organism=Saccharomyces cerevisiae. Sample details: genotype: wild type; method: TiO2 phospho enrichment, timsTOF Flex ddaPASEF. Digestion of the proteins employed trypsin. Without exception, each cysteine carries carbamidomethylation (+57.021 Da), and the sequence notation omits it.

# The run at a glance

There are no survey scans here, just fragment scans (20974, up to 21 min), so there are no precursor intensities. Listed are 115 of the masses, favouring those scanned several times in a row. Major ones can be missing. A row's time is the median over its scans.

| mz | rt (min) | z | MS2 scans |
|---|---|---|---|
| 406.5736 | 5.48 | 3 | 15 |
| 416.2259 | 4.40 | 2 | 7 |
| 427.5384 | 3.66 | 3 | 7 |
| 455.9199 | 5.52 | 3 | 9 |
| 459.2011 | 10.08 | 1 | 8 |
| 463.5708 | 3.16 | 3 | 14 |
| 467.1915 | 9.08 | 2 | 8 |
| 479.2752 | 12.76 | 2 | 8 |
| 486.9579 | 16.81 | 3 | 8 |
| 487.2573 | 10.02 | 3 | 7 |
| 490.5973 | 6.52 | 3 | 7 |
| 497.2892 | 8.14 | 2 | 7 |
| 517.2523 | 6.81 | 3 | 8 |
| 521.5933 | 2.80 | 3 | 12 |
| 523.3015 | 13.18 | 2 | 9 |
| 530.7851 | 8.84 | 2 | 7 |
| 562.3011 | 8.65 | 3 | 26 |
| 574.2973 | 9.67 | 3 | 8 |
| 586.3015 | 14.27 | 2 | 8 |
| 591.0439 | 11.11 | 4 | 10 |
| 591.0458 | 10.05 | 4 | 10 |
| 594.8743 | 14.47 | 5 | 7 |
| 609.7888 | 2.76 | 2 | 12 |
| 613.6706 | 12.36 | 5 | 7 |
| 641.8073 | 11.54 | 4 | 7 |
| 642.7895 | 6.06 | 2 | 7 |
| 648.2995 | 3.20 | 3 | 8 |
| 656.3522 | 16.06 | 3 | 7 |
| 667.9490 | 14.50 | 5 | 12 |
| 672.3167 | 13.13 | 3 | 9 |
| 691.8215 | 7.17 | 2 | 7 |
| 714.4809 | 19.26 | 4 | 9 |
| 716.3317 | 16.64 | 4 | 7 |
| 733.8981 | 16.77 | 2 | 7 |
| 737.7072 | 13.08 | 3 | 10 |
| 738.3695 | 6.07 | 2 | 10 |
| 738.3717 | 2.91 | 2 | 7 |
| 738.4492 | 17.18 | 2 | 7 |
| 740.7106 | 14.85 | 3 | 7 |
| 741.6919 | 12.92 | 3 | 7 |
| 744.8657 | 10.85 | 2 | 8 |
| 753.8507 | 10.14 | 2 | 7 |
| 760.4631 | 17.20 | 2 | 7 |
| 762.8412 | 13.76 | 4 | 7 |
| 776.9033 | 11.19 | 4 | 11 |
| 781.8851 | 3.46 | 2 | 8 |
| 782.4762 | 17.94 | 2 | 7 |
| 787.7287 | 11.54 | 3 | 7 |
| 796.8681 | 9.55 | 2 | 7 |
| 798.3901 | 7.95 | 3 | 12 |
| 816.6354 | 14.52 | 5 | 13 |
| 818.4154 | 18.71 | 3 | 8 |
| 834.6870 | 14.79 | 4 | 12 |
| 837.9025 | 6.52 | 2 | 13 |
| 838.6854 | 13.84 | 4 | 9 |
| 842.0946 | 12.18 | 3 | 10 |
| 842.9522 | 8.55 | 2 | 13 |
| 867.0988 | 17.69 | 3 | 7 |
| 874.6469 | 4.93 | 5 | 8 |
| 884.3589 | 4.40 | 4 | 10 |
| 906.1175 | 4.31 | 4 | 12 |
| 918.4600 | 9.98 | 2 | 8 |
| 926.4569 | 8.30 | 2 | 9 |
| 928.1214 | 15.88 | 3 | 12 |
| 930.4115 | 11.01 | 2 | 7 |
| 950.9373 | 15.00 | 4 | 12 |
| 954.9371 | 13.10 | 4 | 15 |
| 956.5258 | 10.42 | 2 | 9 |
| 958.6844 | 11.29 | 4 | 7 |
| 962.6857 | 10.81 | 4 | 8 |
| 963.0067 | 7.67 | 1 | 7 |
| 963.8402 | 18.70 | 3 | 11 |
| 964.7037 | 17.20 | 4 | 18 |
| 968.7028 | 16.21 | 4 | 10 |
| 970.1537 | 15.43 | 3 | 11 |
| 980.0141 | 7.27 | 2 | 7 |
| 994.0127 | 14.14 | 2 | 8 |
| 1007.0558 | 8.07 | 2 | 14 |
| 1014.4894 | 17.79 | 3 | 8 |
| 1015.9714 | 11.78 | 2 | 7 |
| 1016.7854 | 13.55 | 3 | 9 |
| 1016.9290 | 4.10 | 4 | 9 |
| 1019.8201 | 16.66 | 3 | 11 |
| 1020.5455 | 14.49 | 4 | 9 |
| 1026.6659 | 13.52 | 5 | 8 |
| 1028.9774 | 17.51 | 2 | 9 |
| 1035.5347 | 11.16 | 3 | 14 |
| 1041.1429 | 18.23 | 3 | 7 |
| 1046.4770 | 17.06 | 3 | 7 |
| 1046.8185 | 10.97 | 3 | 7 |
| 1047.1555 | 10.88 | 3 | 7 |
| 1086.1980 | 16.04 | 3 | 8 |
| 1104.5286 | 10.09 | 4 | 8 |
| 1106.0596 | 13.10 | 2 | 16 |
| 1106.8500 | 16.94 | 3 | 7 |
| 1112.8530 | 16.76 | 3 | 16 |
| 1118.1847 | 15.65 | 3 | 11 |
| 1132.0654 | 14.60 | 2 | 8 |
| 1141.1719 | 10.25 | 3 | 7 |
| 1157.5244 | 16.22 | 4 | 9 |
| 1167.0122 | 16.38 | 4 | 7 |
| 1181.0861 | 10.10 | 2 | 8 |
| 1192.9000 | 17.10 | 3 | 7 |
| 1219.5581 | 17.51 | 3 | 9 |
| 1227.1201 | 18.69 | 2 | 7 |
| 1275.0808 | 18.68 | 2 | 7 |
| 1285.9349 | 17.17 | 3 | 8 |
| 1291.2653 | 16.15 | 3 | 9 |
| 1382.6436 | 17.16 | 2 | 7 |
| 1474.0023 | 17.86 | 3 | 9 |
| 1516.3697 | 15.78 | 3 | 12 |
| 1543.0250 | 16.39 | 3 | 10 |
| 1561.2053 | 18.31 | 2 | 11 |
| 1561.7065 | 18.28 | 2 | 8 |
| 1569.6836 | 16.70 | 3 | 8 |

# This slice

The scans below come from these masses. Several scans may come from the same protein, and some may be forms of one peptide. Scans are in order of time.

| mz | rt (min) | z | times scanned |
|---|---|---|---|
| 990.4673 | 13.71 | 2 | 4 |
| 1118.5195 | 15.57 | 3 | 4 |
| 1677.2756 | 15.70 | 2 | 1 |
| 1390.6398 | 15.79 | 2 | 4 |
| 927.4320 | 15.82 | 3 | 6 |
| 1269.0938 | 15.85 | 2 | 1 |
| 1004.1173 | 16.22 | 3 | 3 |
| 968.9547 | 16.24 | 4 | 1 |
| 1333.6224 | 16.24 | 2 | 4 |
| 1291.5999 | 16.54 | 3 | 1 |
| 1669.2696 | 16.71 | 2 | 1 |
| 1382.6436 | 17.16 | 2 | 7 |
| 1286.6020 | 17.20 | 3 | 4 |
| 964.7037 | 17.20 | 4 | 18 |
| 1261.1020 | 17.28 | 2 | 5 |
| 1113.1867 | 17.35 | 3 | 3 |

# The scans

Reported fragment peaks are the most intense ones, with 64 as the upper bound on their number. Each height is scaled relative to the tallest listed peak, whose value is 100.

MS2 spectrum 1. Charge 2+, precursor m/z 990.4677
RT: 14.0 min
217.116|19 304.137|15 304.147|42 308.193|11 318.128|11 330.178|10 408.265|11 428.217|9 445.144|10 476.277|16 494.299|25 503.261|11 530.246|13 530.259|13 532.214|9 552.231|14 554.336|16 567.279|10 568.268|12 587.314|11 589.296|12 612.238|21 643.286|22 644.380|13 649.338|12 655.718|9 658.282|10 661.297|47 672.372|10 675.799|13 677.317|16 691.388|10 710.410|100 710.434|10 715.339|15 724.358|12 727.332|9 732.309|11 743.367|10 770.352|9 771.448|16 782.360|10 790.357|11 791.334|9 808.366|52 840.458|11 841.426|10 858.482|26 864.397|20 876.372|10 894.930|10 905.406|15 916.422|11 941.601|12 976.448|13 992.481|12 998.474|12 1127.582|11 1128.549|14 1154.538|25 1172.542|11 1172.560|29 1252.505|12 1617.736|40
Proposed sequence: SKNAEMFPS[+79.9663]PTPPLVSPT (confidence 70%) or SKNAEMFPSPT[+79.9663]PPLVSPT (confidence 20%)
The site of the modification is ambiguous.
Protein: Protein SRL3 (SRL3, P36167)
Labelled peaks, assuming the first: 217.116 y2 | 304.147 y3 | 330.178 b3 | 494.299 int. PPLVS | 530.259 b5 | 643.286 b6-H2O | 661.297 b6 | 710.410 y7 | 790.357 b7-H2O | 791.334 b7-NH3 | 808.366 b7 | 905.406 b8 | 1154.538 y11-H2O | 1172.542 b11-H3PO4 | 1172.560 y11 | 1252.505 b11-H2O

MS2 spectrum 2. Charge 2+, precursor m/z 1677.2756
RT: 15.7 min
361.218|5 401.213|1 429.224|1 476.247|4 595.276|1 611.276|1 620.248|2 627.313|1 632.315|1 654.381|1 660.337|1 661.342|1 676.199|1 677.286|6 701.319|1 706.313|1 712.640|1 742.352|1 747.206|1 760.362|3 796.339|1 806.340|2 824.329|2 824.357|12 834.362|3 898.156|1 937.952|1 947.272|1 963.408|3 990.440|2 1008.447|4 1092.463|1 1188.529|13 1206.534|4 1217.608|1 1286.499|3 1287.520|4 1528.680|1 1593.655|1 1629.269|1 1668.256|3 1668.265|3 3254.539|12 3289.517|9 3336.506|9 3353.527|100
Proposed sequence: SKNAEM[+15.9949]FPSPTPPLVS[+79.9663]PTAVIEEENDDSVR at M+1 (confidence 35%) or SKNAEM[+15.9949]FPSPTPPLVSPT[+79.9663]AVIEEENDDSVR at M+1 (confidence 25%) or SKNAEM[+15.9949]FPSPT[+79.9663]PPLVSPTAVIEEENDDSVR at M+1 (confidence 25%)
The site of the modification is ambiguous.
Protein: Protein SRL3 (SRL3, P36167)
Labelled peaks, assuming the first: 361.218 y3 | 401.213 b4 | 476.247 y4 | 677.286 b6 | 760.362 b7-CH4SO | 806.340 b7-H2O | 824.357 b7 | 834.362 y7 | 963.408 y8 | 990.440 b9-H2O | 1008.447 b9 | 1092.463 y9 | 1188.529 b11-H2O | 1206.534 b11 | 1668.256 precursor-NH3^2

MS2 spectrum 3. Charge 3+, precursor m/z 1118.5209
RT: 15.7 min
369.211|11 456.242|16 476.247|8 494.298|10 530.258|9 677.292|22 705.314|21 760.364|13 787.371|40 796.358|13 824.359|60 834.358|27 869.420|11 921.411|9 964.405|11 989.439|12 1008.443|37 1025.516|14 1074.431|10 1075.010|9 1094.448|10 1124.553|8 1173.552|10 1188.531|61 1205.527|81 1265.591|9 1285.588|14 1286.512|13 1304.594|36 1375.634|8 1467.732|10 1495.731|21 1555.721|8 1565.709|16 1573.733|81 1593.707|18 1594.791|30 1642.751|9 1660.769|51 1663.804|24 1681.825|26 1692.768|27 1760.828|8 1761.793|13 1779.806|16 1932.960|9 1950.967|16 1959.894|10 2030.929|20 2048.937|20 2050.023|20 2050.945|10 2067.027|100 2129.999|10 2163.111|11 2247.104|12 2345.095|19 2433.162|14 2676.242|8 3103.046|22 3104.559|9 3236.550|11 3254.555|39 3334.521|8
Proposed sequence: SKNAEM[+15.9949]FPSPT[+79.9663]PPLVSPTAVIEEENDDSVR at M+1 (confidence 90%) or SKNAEM[+15.9949]FPS[+79.9663]PTPPLVSPTAVIEEENDDSVR at M+1 (confidence 5%)
The site of the modification is ambiguous.
Protein: Protein SRL3 (SRL3, P36167)
Labelled peaks, assuming the first: 369.211 int. PTAV | 476.247 y4 | 494.298 int. PPLVS | 530.258 b5 | 677.292 b6 | 705.314 y6 | 760.364 b7-CH4SO | 787.371 y14^2 | 824.359 b7 | 834.358 y7 | 921.411 b8 | 1008.443 b9 | 1025.516 b20-H3PO4^2 | 1074.431 y9-H2O | 1188.531 b11-H3PO4 | 1205.527 y10 | 1285.588 b12-H3PO4 | 1286.512 b11 | 1304.594 y11 | 1375.634 y12 | 1495.731 b14-H3PO4 | 1555.721 y14-H2O | 1565.709 a14 | 1573.733 y14 | 1593.707 b14 | 1594.791 b15-H3PO4 | 1642.751 y15-H2O | 1660.769 y15 | 1681.825 b16-H3PO4 | 1692.768 b15 | 1761.793 b16-H2O | 1779.806 b16 | 1950.967 b19-H3PO4 | 1959.894 b18-H2O | 2030.929 b19-H2O | 2048.937 b19 | 2050.023 b20-H3PO4 | 2067.027 y19 | 2129.999 b20-H2O | 2163.111 b21-H3PO4 | 2247.104 y21-H3PO4 | 2345.095 y21 | 2676.242 y24

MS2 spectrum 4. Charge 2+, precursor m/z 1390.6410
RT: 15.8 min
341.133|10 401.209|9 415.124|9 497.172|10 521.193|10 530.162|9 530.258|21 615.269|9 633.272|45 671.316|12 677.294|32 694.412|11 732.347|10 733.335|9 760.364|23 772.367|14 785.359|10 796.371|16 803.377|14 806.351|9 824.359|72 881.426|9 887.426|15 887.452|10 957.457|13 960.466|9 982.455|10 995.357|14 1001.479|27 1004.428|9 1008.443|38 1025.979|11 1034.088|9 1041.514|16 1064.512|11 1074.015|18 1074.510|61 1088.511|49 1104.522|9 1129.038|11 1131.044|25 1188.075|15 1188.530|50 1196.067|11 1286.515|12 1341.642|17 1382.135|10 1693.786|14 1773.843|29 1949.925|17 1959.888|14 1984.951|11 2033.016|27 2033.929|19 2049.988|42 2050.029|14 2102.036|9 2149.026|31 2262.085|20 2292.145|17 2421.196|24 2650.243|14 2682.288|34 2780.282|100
Proposed sequence: SKNAEM[+15.9949]FPSPT[+79.9663]PPLVSPTAVIEEEN (confidence 99%)
Protein: Protein SRL3 (SRL3, P36167)
Labelled peaks: 530.258 b5 | 615.269 y5-H2O | 633.272 y5 | 677.294 b6 | 732.347 y6 | 760.364 b7-CH4SO | 785.359 y7-H2O | 796.371 a7 | 803.377 y7 | 806.351 b7-H2O | 824.359 b7 | 1001.479 y9 | 1008.443 b9 | 1074.510 b20^2 | 1088.511 y10 | 1131.044 b21^2 | 1188.530 b11-H3PO4 | 1286.515 b11 | 1341.642 precursor-H3PO4^2 | 1382.135 precursor-NH3^2 | 1959.888 b18-H2O | 1984.951 b19-CH4SO | 2050.029 b20-H3PO4 | 2292.145 b22-H3PO4 | 2421.196 b23-H3PO4 | 2780.282 precursor

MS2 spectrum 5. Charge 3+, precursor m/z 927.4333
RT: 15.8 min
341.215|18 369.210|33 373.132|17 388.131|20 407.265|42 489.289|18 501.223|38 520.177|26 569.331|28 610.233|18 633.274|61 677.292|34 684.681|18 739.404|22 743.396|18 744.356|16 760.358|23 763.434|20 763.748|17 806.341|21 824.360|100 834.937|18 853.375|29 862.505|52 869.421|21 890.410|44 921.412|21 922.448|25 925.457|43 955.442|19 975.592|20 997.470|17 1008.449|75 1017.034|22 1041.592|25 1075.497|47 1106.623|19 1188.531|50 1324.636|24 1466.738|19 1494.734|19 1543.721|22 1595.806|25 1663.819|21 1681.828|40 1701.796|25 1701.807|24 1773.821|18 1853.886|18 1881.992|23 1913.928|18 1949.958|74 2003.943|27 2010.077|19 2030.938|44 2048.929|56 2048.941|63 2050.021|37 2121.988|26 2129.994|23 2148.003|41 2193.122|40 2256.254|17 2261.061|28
Same neutral mass as scan 4, at another charge and at about the same time. The peaks in common include scan 4's b6, b7, b9 and y5.
Proposed sequence: SKNAEM[+15.9949]FPSPT[+79.9663]PPLVSPTAVIEEEN (confidence 65%) or SKNAEM[+15.9949]FPSPTPPLVS[+79.9663]PTAVIEEEN (confidence 25%)
The site of the modification is ambiguous.
Protein: Protein SRL3 (SRL3, P36167)
Labelled peaks, assuming the first: 373.132 y3-H2O | 407.265 int. PPLV | 633.274 y5 | 677.292 b6 | 760.358 b7-CH4SO | 806.341 b7-H2O | 824.360 b7 | 890.410 b16^2 | 921.412 b8 | 1008.449 b9 | 1188.531 b11-H3PO4 | 1681.828 b16-H3PO4 | 2030.938 b19-H2O | 2048.941 b19 | 2050.021 b20-H3PO4 | 2129.994 b20-H2O | 2148.003 b20 | 2261.061 b21

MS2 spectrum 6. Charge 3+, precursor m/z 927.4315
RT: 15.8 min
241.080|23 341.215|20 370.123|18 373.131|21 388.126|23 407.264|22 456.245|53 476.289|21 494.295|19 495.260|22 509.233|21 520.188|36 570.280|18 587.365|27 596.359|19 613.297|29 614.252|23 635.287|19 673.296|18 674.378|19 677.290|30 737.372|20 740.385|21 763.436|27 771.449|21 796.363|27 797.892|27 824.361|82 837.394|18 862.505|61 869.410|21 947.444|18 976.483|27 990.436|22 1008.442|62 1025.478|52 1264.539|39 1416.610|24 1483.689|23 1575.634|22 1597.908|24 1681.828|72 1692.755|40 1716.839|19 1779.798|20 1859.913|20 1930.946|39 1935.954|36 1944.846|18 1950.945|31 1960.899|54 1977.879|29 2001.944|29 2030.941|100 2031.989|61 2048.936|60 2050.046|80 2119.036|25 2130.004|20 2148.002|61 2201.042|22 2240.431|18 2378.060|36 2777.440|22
Same neutral mass as scan 4, in a different charge state and at about the same time. The peaks in common include scan 4's b6, b7 and b9.
Proposed sequence: SKNAEM[+15.9949]FPSPT[+79.9663]PPLVSPTAVIEEEN (confidence 90%)
Protein: Protein SRL3 (SRL3, P36167)
Labelled peaks: 373.131 y3-H2O | 407.264 int. PPLV | 494.295 int. PPLVS | 520.188 y4 | 677.290 b6 | 796.363 a7 | 797.892 b15-H3PO4^2 | 824.361 b7 | 990.436 b9-H2O | 1008.442 b9 | 1416.610 b13-CH4SO | 1681.828 b16-H3PO4 | 1692.755 b15 | 1779.798 b16 | 1950.945 b19-H3PO4 | 2048.936 b19 | 2130.004 b20-H2O | 2148.002 b20

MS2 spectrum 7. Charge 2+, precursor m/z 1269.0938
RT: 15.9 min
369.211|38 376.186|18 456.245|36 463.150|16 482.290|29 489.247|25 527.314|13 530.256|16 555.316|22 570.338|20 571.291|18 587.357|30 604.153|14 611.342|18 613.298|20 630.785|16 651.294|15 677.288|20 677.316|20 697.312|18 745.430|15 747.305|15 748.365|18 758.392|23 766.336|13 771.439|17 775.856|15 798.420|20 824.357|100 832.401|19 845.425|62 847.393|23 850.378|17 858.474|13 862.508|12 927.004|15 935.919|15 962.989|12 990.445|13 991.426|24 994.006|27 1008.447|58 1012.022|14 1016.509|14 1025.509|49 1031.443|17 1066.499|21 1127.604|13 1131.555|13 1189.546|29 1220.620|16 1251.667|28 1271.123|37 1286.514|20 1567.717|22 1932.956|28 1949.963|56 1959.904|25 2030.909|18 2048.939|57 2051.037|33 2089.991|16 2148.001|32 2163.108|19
Against scan 4, this peptide measures about 243.09 Da lighter. Shared peaks include that scan's b5, b6, b7, b9 and b11. Moved by the same mass: scan 4's y6 to 489.247 (y4 here), y9 to 758.392 (y7 here), y10 to 845.425 (y8 here).
Proposed sequence: SKNAEM[+15.9949]FPSPT[+79.9663]PPLVSPTAVIEE (confidence 98%)
Protein: Protein SRL3 (SRL3, P36167)
Labelled peaks: 369.211 int. PTAV | 489.247 y4 | 530.256 b5 | 611.342 int. PTAVIE | 677.288 b6 | 748.365 b14-H3PO4^2 | 758.392 y7 | 824.357 b7 | 845.425 y8 | 990.445 b9-H2O | 991.426 b9-NH3 | 1008.447 b9 | 1025.509 b20-H3PO4^2 | 1251.667 y12 | 1286.514 b11 | 1959.904 b18-H2O | 2030.909 b19-H2O | 2048.939 b19 | 2148.001 b20 | 2163.108 b21-H3PO4

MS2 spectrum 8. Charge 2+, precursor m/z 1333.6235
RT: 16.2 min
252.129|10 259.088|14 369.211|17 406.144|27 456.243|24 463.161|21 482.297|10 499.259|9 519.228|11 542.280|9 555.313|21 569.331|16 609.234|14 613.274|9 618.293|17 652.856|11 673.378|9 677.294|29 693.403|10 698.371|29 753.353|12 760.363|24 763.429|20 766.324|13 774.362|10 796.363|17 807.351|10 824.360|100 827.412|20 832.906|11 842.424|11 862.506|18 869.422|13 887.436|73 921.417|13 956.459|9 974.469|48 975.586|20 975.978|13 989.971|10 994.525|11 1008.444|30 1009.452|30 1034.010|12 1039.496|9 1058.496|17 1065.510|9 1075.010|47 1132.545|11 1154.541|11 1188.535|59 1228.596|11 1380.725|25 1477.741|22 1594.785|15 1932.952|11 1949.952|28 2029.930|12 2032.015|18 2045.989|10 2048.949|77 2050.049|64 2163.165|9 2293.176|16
Compared with scan 4, this peptide measures about 114.04 Da lighter. Recurring here: scan 4's b6, b7 and b9. Shifted by that mass: that scan's y5 to 519.228 (y4 here), y9 to 887.436 (y8 here), y10 to 974.469 (y9 here).
Proposed sequence: SKNAEM[+15.9949]FPSPT[+79.9663]PPLVSPTAVIEEE (confidence 90%)
Protein: Protein SRL3 (SRL3, P36167)
Labelled peaks: 259.088 y2-H2O | 369.211 int. PTAV | 406.144 y3 | 463.161 int. PSPT[+79.9663] | 482.297 int. PTAVI | 519.228 y4 | 618.293 y5 | 677.294 b6 | 760.363 b7-CH4SO | 796.363 a7 | 824.360 b7 | 869.422 y8-H2O | 887.436 y8 | 921.417 b8 | 956.459 y9-H2O | 974.469 y9 | 975.978 b19-H3PO4^2 | 1008.444 b9 | 1009.452 b9 iso1 | 1065.510 b20-H2O^2 | 1188.535 b11-H3PO4 | 1380.725 y13 | 1594.785 b15-H3PO4 | 2048.949 b19 | 2050.049 b20-H3PO4

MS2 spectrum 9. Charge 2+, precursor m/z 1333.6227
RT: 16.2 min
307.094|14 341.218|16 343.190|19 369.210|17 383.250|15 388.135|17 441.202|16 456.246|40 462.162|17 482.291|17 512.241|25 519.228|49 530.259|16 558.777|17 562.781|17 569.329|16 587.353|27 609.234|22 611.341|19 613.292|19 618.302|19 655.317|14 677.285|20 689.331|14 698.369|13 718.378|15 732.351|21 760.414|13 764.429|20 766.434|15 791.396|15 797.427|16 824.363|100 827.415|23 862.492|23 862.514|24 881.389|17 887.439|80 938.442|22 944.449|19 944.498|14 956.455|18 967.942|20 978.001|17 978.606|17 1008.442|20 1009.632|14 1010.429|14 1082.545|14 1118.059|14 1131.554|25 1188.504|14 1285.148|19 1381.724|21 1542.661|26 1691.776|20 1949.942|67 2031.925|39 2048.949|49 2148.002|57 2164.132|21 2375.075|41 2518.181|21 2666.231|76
The same precursor as scan 8 and at about the same time. The peaks in common include that scan's b6, b7, b9, b19, y4, y5 and y8.
Proposed sequence: SKNAEM[+15.9949]FPSPT[+79.9663]PPLVSPTAVIEEE (confidence 55%) or SKNAEM[+15.9949]FPSPTPPLVS[+79.9663]PTAVIEEE (confidence 35%)
The site of the modification is ambiguous.
Protein: Protein SRL3 (SRL3, P36167)
Labelled peaks, assuming the first: 369.210 int. PTAV | 388.135 y3-H2O | 462.162 int. NAEM[+15.9949] | 512.241 b5-H2O | 519.228 y4 | 530.259 b5 | 611.341 int. PTAVIE | 613.292 b6-CH4SO | 618.302 y5 | 677.285 b6 | 689.331 y6 | 824.363 b7 | 881.389 b16-H2O^2 | 887.439 y8 | 944.449 b9-CH4SO | 956.455 y9-H2O | 1008.442 b9 | 2031.925 b19-NH3 | 2048.949 b19 | 2148.002 b20 | 2666.231 precursor

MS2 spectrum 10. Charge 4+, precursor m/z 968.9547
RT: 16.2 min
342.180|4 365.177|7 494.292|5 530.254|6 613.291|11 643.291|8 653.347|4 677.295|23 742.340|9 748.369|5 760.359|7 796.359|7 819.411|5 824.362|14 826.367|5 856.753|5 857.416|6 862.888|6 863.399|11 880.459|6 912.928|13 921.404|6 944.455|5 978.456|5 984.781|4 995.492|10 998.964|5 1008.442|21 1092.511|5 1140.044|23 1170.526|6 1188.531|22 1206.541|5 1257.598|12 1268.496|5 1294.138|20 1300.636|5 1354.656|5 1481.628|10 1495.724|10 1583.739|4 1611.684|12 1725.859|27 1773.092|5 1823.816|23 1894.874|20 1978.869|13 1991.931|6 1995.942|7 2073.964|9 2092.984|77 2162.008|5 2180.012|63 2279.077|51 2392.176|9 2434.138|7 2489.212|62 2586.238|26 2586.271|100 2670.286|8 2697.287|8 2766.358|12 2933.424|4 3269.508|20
Proposed sequence: SKNAEM[+15.9949]FPSPT[+79.9663]PPLVSPTAVIEEENDDSVREFSR at M+1 (confidence 85%) or SKNAEM[+15.9949]FPS[+79.9663]PTPPLVSPTAVIEEENDDSVREFSR at M+1 (confidence 15%)
The site of the modification is ambiguous.
Protein: Protein SRL3 (SRL3, P36167)
Labelled peaks, assuming the first: 530.254 b5 | 613.291 b6-CH4SO | 643.291 b12-H3PO4^2 | 677.295 b6 | 748.369 b14-H3PO4^2 | 760.359 y20^3 | 824.362 b7 | 857.416 b8-CH4SO | 862.888 y14^2 | 880.459 y7 | 921.404 b8 | 978.456 y8-NH3 | 995.492 y8 | 1008.442 b9 | 1092.511 y9-H2O | 1140.044 y20^2 | 1188.531 b11-H3PO4 | 1206.541 y10-H2O | 1268.496 b11-H2O | 1495.724 b14-H3PO4 | 1611.684 y13 | 1823.816 y15 | 1894.874 y16 | 1978.869 y17-NH3 | 1995.942 y17 | 2092.984 y18 | 2162.008 y19-H2O | 2180.012 y19 | 2279.077 y20 | 2392.176 y21 | 2489.212 y22 | 2586.271 y23 | 2766.358 y25-H3PO4

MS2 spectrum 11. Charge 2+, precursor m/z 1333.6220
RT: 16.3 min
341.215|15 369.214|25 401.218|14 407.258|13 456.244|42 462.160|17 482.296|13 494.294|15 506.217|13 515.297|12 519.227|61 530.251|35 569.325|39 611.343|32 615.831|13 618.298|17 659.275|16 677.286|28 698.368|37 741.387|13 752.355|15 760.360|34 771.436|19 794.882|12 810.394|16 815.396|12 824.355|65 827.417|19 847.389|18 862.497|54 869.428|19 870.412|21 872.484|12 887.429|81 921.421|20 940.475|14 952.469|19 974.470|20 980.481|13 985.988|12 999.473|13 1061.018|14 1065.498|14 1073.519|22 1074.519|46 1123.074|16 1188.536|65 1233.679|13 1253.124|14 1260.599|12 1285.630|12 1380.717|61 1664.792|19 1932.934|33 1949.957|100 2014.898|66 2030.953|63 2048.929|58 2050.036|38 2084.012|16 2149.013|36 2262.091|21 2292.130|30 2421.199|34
Same precursor as scan 8 and at about the same time. A modification may sit on another residue here, which would move the fragments between the two sites. The peaks in common include scan 8's b7, b8, b19, y4, y5, y8, y9 and y13.
Proposed sequence: SKNAEM[+15.9949]FPS[+79.9663]PTPPLVSPTAVIEEE (confidence 50%) or SKNAEM[+15.9949]FPSPT[+79.9663]PPLVSPTAVIEEE (confidence 45%)
The site of the modification is ambiguous.
Protein: Protein SRL3 (SRL3, P36167)
Labelled peaks, assuming the first: 369.214 int. PTAV | 401.218 b4 | 462.160 int. NAEM[+15.9949] | 482.296 int. PTAVI | 494.294 int. PPLVS | 519.227 y4 | 530.251 b5 | 618.298 y5 | 659.275 b6-H2O | 677.286 b6 | 760.360 b7-CH4SO | 824.355 b7 | 869.428 y8-H2O | 887.429 y8 | 921.421 b8 | 940.475 b18-H3PO4^2 | 974.470 y9 | 1065.498 b20-H2O^2 | 1073.519 y10 | 1074.519 b20^2 | 1188.536 b11-H3PO4 | 1380.717 y13 | 2030.953 b19-H2O | 2048.929 b19 | 2050.036 b20-H3PO4 | 2292.130 b22-H3PO4 | 2421.199 b23-H3PO4

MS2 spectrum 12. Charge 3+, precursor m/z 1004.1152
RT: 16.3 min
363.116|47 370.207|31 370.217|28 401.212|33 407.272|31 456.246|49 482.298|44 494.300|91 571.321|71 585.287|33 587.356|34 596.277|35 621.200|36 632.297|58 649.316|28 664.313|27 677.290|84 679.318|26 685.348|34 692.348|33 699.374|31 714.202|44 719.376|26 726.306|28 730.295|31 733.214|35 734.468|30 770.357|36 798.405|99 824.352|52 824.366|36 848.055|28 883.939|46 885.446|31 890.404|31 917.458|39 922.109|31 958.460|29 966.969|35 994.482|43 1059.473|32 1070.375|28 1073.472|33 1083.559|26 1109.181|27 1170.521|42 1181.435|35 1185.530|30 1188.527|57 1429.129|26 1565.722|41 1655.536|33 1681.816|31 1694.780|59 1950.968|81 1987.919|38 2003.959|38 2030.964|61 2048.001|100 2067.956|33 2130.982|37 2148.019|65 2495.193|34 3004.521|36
Compared with scan 6, the neutral mass is about 230.05 Da heavier. Recurring here: scan 6's b6, b7 and b20.
Proposed sequence: SKNAEM[+15.9949]FPSPT[+79.9663]PPLVSPTAVIEEENDD (confidence 55%) or SKNAEM[+15.9949]FPS[+79.9663]PTPPLVSPTAVIEEENDD (confidence 25%) or SKNAEM[+15.9949]FPSPTPPLVS[+79.9663]PTAVIEEENDD (confidence 5%)
The site of the modification is ambiguous.
Protein: Protein SRL3 (SRL3, P36167)
Labelled peaks, assuming the first: 363.116 y3 | 401.212 b4 | 482.298 int. PTAVI | 494.300 int. PPLVS | 621.200 y5 | 677.290 b6 | 733.214 y6-NH3 | 824.366 b7 | 890.404 b16^2 | 1188.527 b11-H3PO4 | 1681.816 b16-H3PO4 | 1950.968 b19-H3PO4 | 2030.964 b19-H2O | 2130.982 b20-NH3 | 2148.019 b20

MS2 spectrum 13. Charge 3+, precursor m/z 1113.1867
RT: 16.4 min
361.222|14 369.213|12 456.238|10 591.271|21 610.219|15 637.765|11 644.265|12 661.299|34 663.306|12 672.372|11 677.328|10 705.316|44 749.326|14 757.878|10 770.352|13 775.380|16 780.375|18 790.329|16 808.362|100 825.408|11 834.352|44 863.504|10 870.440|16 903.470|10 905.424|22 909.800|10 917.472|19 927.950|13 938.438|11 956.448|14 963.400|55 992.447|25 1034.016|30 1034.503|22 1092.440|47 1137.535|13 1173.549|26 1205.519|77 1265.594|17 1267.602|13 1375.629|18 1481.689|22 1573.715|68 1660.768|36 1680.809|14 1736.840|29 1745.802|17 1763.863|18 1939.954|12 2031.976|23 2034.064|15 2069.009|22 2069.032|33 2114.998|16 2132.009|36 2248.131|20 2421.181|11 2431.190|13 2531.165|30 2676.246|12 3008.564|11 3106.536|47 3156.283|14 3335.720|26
Proposed sequence: SKNAEMFPSPT[+79.9663]PPLVSPTAVIEEENDDSVR at M+1 (confidence 98%)
Protein: Protein SRL3 (SRL3, P36167)
Labelled peaks: 361.222 y3 | 369.213 int. PTAV | 591.271 y5 | 644.265 b6-NH3 | 661.299 b6 | 705.316 y6 | 780.375 a7 | 808.362 b7 | 834.352 y7 | 905.424 b8 | 927.950 y17-H2O^2 | 963.400 y8 | 992.447 b9 | 1034.016 y19^2 | 1092.440 y9 | 1205.519 y10 | 1375.629 y12 | 1573.715 y14 | 1660.768 y15 | 1745.802 b16-H2O | 2034.064 b20-H3PO4 | 2114.998 b20-NH3 | 2132.009 b20 | 2431.190 y23-H3PO4 | 2676.246 y24

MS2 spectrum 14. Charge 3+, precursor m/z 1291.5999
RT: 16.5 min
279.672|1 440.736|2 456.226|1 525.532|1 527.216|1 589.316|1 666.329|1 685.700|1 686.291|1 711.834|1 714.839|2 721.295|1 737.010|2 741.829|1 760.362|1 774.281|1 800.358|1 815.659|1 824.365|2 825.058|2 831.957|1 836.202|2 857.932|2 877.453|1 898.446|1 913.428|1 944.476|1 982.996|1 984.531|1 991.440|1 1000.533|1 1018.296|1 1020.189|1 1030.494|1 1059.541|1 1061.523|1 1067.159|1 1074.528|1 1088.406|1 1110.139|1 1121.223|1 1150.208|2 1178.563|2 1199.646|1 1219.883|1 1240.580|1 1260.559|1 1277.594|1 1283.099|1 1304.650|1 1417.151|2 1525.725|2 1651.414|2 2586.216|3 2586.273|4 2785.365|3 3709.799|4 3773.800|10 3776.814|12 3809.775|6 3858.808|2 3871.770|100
Proposed sequence: SKNAEM[+15.9949]FPS[+79.9663]PTPPLVSPTAVIEEENDDSVREFSR at M+1 (confidence 40%) or SKNAEM[+15.9949]FPSPT[+79.9663]PPLVSPTAVIEEENDDSVREFSR at M+1 (confidence 15%)
The site of the modification is ambiguous.
Protein: Protein SRL3 (SRL3, P36167), if the peptide is right
Labelled peaks, assuming the first: 440.736 y7^2 | 741.829 y12^2 | 760.362 b7-CH4SO | 824.365 b7 | 1088.406 b9 | 2586.273 y23 | 3871.770 precursor

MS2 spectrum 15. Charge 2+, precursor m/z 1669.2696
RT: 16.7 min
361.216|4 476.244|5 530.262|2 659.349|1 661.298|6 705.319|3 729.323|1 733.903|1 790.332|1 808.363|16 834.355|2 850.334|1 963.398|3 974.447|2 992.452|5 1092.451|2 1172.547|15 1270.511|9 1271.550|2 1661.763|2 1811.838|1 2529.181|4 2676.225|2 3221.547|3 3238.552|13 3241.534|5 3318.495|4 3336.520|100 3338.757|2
Proposed sequence: SKNAEMFPSPT[+79.9663]PPLVSPTAVIEEENDDSVR at M+1 (confidence 85%)
Protein: Protein SRL3 (SRL3, P36167)
Labelled peaks: 361.216 y3 | 476.244 y4 | 530.262 b5 | 661.298 b6 | 705.319 y6 | 808.363 b7 | 834.355 y7 | 963.398 y8 | 974.447 b9-H2O | 992.452 b9 | 1092.451 y9 | 1172.547 b11-H3PO4 | 1270.511 b11 | 2529.181 y23 | 2676.225 y24 | 3336.520 precursor

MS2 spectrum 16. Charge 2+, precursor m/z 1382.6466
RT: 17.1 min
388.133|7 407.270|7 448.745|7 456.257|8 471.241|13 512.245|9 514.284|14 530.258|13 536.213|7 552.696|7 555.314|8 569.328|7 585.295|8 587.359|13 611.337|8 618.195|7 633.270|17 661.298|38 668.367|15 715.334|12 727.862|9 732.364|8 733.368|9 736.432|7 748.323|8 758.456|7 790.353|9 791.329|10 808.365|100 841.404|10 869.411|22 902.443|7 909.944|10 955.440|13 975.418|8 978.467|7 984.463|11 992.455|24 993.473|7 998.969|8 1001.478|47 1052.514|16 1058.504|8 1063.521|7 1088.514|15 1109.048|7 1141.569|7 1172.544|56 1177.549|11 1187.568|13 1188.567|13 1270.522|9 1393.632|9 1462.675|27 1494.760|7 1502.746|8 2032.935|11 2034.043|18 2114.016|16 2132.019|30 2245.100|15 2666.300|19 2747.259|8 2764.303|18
Compared with scan 4, the neutral mass is about 15.99 Da lighter. Shared peaks include scan 4's b5, y5, y9 and y10. Shifted by that mass: scan 4's b6 to 661.298, b7 to 808.365, b9 to 992.455, b11 to 1270.522.
Proposed sequence: SKNAEMFPSPT[+79.9663]PPLVSPTAVIEEEN (confidence 90%)
Protein: Protein SRL3 (SRL3, P36167)
Labelled peaks: 388.133 int. EEE | 512.245 b5-H2O | 530.258 b5 | 611.337 int. PTAVIE | 633.270 y5 | 661.298 b6 | 790.353 b7-H2O | 791.329 b7-NH3 | 808.365 b7 | 975.418 b9-NH3 | 984.463 y9-NH3 | 992.455 b9 | 1001.478 y9 | 1088.514 y10 | 1172.544 b11-H3PO4 | 1187.568 y11 | 1188.567 y11 iso1 | 1270.522 b11 | 1494.760 y14 | 2032.935 b19 | 2034.043 b20-H3PO4 | 2114.016 b20-H2O | 2132.019 b20 | 2245.100 b21

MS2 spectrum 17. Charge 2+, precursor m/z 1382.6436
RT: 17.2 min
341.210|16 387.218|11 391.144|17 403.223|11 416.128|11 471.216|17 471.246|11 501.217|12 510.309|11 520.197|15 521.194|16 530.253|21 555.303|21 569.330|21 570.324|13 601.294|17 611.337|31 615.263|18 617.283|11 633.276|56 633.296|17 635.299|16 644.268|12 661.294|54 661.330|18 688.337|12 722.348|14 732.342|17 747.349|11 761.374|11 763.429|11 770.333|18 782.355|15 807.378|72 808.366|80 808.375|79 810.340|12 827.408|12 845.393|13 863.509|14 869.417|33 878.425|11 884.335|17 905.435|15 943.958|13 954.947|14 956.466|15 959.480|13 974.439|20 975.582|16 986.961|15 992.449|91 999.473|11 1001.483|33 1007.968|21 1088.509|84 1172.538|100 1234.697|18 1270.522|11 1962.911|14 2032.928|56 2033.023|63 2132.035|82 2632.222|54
The same precursor as scan 16 and at about the same time. Shared peaks include scan 16's b7, b9, b11, b19, b20, y5, y9 and y10.
Proposed sequence: SKNAEMFPSPT[+79.9663]PPLVSPTAVIEEEN (confidence 99%)
Protein: Protein SRL3 (SRL3, P36167)
Labelled peaks: 391.144 y3 | 471.246 int. VIEE | 501.217 int. IEEE | 520.197 y4 | 530.253 b5 | 611.337 int. PTAVIE | 615.263 y5-H2O | 633.276 y5 | 635.299 b12-H3PO4^2 | 644.268 b6-NH3 | 661.294 b6 | 732.342 y6 | 808.366 b7 | 905.435 b8 | 974.439 b9-H2O | 992.449 b9 | 1001.483 y9 | 1007.968 b19-H2O^2 | 1088.509 y10 | 1172.538 b11-H3PO4 | 1270.522 b11 | 2032.928 b19 | 2132.035 b20 | 2632.222 b24

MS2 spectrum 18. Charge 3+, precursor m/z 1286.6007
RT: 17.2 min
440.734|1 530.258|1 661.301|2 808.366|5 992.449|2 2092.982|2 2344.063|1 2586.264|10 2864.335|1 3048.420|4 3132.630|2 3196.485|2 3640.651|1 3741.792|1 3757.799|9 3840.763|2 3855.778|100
Proposed sequence: SKNAEMFPSPT[+79.9663]PPLVSPTAVIEEENDDSVREFSR at M+2 (confidence 55%)
Protein: Protein SRL3 (SRL3, P36167), if the peptide is right
Labelled peaks: 440.734 y7^2 | 530.258 b5 | 661.301 b6 | 808.366 b7 | 992.449 b9 | 2092.982 y18 | 2586.264 y23 | 2864.335 y25 | 3048.420 y27 | 3640.651 y32 | 3855.778 precursor

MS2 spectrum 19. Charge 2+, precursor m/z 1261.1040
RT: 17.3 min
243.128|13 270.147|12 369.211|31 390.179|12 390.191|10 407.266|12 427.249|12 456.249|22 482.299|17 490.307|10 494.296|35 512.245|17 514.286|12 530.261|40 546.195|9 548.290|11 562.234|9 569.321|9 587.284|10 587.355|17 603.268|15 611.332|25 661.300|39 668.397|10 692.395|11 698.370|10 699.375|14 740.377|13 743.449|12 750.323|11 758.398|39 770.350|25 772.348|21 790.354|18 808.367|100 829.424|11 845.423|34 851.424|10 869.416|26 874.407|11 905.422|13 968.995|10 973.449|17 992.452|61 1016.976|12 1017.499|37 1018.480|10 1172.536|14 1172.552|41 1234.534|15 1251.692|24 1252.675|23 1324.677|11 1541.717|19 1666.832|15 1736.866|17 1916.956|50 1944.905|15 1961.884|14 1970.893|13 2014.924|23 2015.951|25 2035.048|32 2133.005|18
Against scan 7, this peptide measures about 15.98 Da lighter. Recurring here: that scan's b5, y7, y8 and y12. Moved by the same mass: scan 7's b6 to 661.300, b7 to 808.367, b9 to 992.452.
Proposed sequence: SKNAEMFPSPT[+79.9663]PPLVSPTAVIEE (confidence 98%)
Protein: Protein SRL3 (SRL3, P36167)
Labelled peaks: 270.147 int. PTA | 390.191 y3 | 407.266 int. PPLV | 482.299 int. PTAVI | 494.296 int. PPLVS | 512.245 b5-H2O | 530.261 b5 | 661.300 b6 | 740.377 y7-H2O | 758.398 y7 | 790.354 b7-H2O | 808.367 b7 | 845.423 y8 | 905.422 b8 | 992.452 b9 | 1016.976 b19^2 | 1172.536 b11-H3PO4 | 1251.692 y12 | 1944.905 b18-NH3 | 1961.884 b18 | 2014.924 b19-H2O | 2015.951 b19-NH3

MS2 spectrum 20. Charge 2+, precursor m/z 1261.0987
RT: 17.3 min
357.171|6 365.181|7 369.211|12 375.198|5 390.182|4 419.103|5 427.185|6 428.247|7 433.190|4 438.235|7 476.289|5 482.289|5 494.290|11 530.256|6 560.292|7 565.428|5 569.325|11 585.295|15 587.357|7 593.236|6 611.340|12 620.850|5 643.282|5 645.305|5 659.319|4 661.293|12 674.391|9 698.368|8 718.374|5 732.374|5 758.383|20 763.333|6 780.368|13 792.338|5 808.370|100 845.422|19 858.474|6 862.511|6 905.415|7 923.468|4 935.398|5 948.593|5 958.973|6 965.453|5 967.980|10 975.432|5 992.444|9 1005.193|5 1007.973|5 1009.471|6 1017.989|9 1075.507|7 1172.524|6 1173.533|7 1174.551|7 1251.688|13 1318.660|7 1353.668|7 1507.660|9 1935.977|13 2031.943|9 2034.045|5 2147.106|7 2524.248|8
The same precursor as scan 19 and at about the same time. Recurring here: scan 19's b6, b7, b8, b9, y3, y7, y8 and y12.
Proposed sequence: SKNAEMFPSPT[+79.9663]PPLVSPTAVIEE (confidence 95%)
Protein: Protein SRL3 (SRL3, P36167)
Labelled peaks: 369.211 int. PTAV | 390.182 y3 | 530.256 b5 | 560.292 y5 | 611.340 int. PTAVIE | 643.282 b6-H2O | 661.293 b6 | 758.383 y7 | 780.368 a7 | 808.370 b7 | 845.422 y8 | 905.415 b8 | 967.980 b19-H3PO4^2 | 975.432 b9-NH3 | 992.444 b9 | 1007.973 b19-H2O^2 | 1172.524 b11-H3PO4 | 1173.533 b11-H3PO4 iso1 | 1251.688 y12 | 2034.045 b20-H3PO4 | 2147.106 b21-H3PO4

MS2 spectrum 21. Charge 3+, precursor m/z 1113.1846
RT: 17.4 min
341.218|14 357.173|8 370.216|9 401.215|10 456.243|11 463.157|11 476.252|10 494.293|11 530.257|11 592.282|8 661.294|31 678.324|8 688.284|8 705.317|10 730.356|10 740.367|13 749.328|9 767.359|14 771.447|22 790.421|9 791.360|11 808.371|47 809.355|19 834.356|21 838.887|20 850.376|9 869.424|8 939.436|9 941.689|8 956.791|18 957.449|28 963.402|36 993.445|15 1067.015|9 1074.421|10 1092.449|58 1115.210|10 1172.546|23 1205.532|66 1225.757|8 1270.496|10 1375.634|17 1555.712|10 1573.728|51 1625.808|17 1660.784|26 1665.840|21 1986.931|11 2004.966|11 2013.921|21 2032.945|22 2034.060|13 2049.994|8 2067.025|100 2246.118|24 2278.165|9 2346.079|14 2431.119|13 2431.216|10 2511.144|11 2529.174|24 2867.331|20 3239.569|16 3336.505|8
Proposed sequence: SKNAEMFPS[+79.9663]PTPPLVSPTAVIEEENDDSVR at M+1 (confidence 65%) or SKNAEMFPSPT[+79.9663]PPLVSPTAVIEEENDDSVR at M+1 (confidence 30%)
The site of the modification is ambiguous.
Protein: Protein SRL3 (SRL3, P36167)
Labelled peaks, assuming the first: 401.215 b4 | 463.157 int. PS[+79.9663]PT | 476.252 y4 | 530.257 b5 | 661.294 b6 | 688.284 y6-NH3 | 705.317 y6 | 740.367 b14-H3PO4^2 | 808.371 b7 | 834.356 y7 | 838.887 b15^2 | 963.402 y8 | 1074.421 y9-H2O | 1092.449 y9 | 1172.546 b11-H3PO4 | 1205.532 y10 | 1270.496 b11 | 1375.634 y12 | 1555.712 y14-H2O | 1573.728 y14 | 1660.784 y15 | 1665.840 b16-H3PO4 | 2032.945 b19 | 2034.060 b20-H3PO4 | 2049.994 y19-NH3 | 2067.025 y19 | 2431.216 y23-H3PO4 | 2511.144 y23-H2O | 2529.174 y23

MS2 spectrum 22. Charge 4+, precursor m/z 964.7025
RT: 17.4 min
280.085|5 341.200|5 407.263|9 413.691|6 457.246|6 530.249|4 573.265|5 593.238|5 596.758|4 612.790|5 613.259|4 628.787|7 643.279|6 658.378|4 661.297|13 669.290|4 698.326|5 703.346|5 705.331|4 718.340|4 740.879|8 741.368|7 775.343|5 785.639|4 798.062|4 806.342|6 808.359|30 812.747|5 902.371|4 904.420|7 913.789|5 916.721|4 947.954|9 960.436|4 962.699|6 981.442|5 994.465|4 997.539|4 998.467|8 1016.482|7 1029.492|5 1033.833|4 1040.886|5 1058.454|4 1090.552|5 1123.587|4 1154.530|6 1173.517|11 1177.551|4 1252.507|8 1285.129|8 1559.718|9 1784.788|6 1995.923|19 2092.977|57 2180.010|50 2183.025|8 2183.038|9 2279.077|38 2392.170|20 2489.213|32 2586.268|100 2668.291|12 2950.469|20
Relative to scan 16, this peptide measures about 1091.50 Da heavier. Shared peaks include scan 16's b5, b6 and b7. Moved by the same mass: that scan's y9 to 2092.977 (y18 here), y10 to 2180.010 (y19 here), y11 to 2279.077 (y20 here), y14 to 2586.268 (y23 here).
Proposed sequence: SKNAEMFPS[+79.9663]PTPPLVSPTAVIEEENDDSVREFSR (confidence 80%) or SKNAEMFPSPT[+79.9663]PPLVSPTAVIEEENDDSVREFSR (confidence 10%)
The site of the modification is ambiguous.
Protein: Protein SRL3 (SRL3, P36167)
Labelled peaks, assuming the first: 407.263 int. PPLV | 530.249 b5 | 612.790 y10^2 | 643.279 b6-H2O | 661.297 b6 | 698.326 y18^3 | 798.062 y21^3 | 806.342 y13^2 | 808.359 b7 | 947.954 y16^2 | 960.436 precursor-NH3^4 | 981.442 b18^2 | 998.467 y17^2 | 1252.507 b11-H2O | 1285.129 y23-NH3^2 | 1559.718 b14-H2O | 1995.923 y17 | 2092.977 y18 | 2180.010 y19 | 2279.077 y20 | 2392.170 y21 | 2489.213 y22 | 2586.268 y23 | 2950.469 y27-H3PO4

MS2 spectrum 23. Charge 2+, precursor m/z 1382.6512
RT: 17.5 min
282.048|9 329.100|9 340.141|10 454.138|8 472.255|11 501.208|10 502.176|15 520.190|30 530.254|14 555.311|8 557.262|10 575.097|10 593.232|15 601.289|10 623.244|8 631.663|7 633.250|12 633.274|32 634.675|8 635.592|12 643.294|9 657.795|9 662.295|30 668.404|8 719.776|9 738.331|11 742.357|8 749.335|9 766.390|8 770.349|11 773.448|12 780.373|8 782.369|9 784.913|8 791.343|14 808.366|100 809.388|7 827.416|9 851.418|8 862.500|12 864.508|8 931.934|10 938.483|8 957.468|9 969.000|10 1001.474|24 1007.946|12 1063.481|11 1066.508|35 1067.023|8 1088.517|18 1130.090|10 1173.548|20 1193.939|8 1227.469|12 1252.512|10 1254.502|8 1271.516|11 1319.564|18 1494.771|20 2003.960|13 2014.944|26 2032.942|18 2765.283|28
Same precursor as scan 16 and at about the same time. Shared peaks include that scan's b5, b7, b19, y5, y9, y10 and y14.
Proposed sequence: SKNAEMFPSPT[+79.9663]PPLVSPTAVIEEEN (confidence 55%) or SKNAEMFPS[+79.9663]PTPPLVSPTAVIEEEN (confidence 35%)
The site of the modification is ambiguous.
Protein: Protein SRL3 (SRL3, P36167)
Labelled peaks, assuming the first: 502.176 y4-H2O | 520.190 y4 | 530.254 b5 | 633.274 y5 | 643.294 b6-H2O | 780.373 a7 | 791.343 b7-NH3 | 808.366 b7 | 1001.474 y9 | 1066.508 b20^2 | 1088.517 y10 | 1252.512 b11-H2O | 1494.771 y14 | 2014.944 b19-H2O | 2032.942 b19

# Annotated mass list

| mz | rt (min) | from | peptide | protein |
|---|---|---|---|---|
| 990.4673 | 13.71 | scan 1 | SKNAEMFPS[+79.9663]PTPPLVSPT (site uncertain) | SRL3 |
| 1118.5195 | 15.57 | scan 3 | SKNAEM[+15.9949]FPSPT[+79.9663]PPLVSPTAVIEEENDDSVR at M+1 (site uncertain) | SRL3 |
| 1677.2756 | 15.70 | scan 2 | SKNAEM[+15.9949]FPSPTPPLVS[+79.9663]PTAVIEEENDDSVR at M+1 (site uncertain) | SRL3 |
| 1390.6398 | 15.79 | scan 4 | SKNAEM[+15.9949]FPSPT[+79.9663]PPLVSPTAVIEEEN | SRL3 |
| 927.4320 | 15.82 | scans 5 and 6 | SKNAEM[+15.9949]FPSPT[+79.9663]PPLVSPTAVIEEEN | SRL3 |
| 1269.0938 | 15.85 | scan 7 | SKNAEM[+15.9949]FPSPT[+79.9663]PPLVSPTAVIEE | SRL3 |
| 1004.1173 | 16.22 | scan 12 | SKNAEM[+15.9949]FPSPT[+79.9663]PPLVSPTAVIEEENDD (site uncertain) | SRL3 |
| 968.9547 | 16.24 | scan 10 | SKNAEM[+15.9949]FPSPT[+79.9663]PPLVSPTAVIEEENDDSVREFSR at M+1 (site uncertain) | SRL3 |
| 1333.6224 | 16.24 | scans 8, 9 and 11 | SKNAEM[+15.9949]FPSPT[+79.9663]PPLVSPTAVIEEE | SRL3 |
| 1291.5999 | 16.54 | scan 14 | SKNAEM[+15.9949]FPS[+79.9663]PTPPLVSPTAVIEEENDDSVREFSR at M+1 (only a guess) | SRL3, if the peptide is right |
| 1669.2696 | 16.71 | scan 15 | SKNAEMFPSPT[+79.9663]PPLVSPTAVIEEENDDSVR at M+1 | SRL3 |
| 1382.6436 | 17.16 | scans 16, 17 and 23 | SKNAEMFPSPT[+79.9663]PPLVSPTAVIEEEN | SRL3 |
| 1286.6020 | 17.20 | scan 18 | SKNAEMFPSPT[+79.9663]PPLVSPTAVIEEENDDSVREFSR at M+2 (uncertain) | SRL3, if the peptide is right |
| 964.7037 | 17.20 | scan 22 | SKNAEMFPS[+79.9663]PTPPLVSPTAVIEEENDDSVREFSR (site uncertain) | SRL3 |
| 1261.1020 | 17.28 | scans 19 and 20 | SKNAEMFPSPT[+79.9663]PPLVSPTAVIEE | SRL3 |
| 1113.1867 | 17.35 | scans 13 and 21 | SKNAEMFPSPT[+79.9663]PPLVSPTAVIEEENDDSVR at M+1 | SRL3 |

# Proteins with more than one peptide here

- Scans 1, 2, 3, 4, 5, 6, 7, 8, 9, 10, 11, 12, 13, 15, 16, 17, 19, 20, 21, 22 and 23: 7 peptides of Protein SRL3 (SRL3, P36167). These scans cover residues 90-123 of its 246 residues. Scans 14 and 18 may belong here too.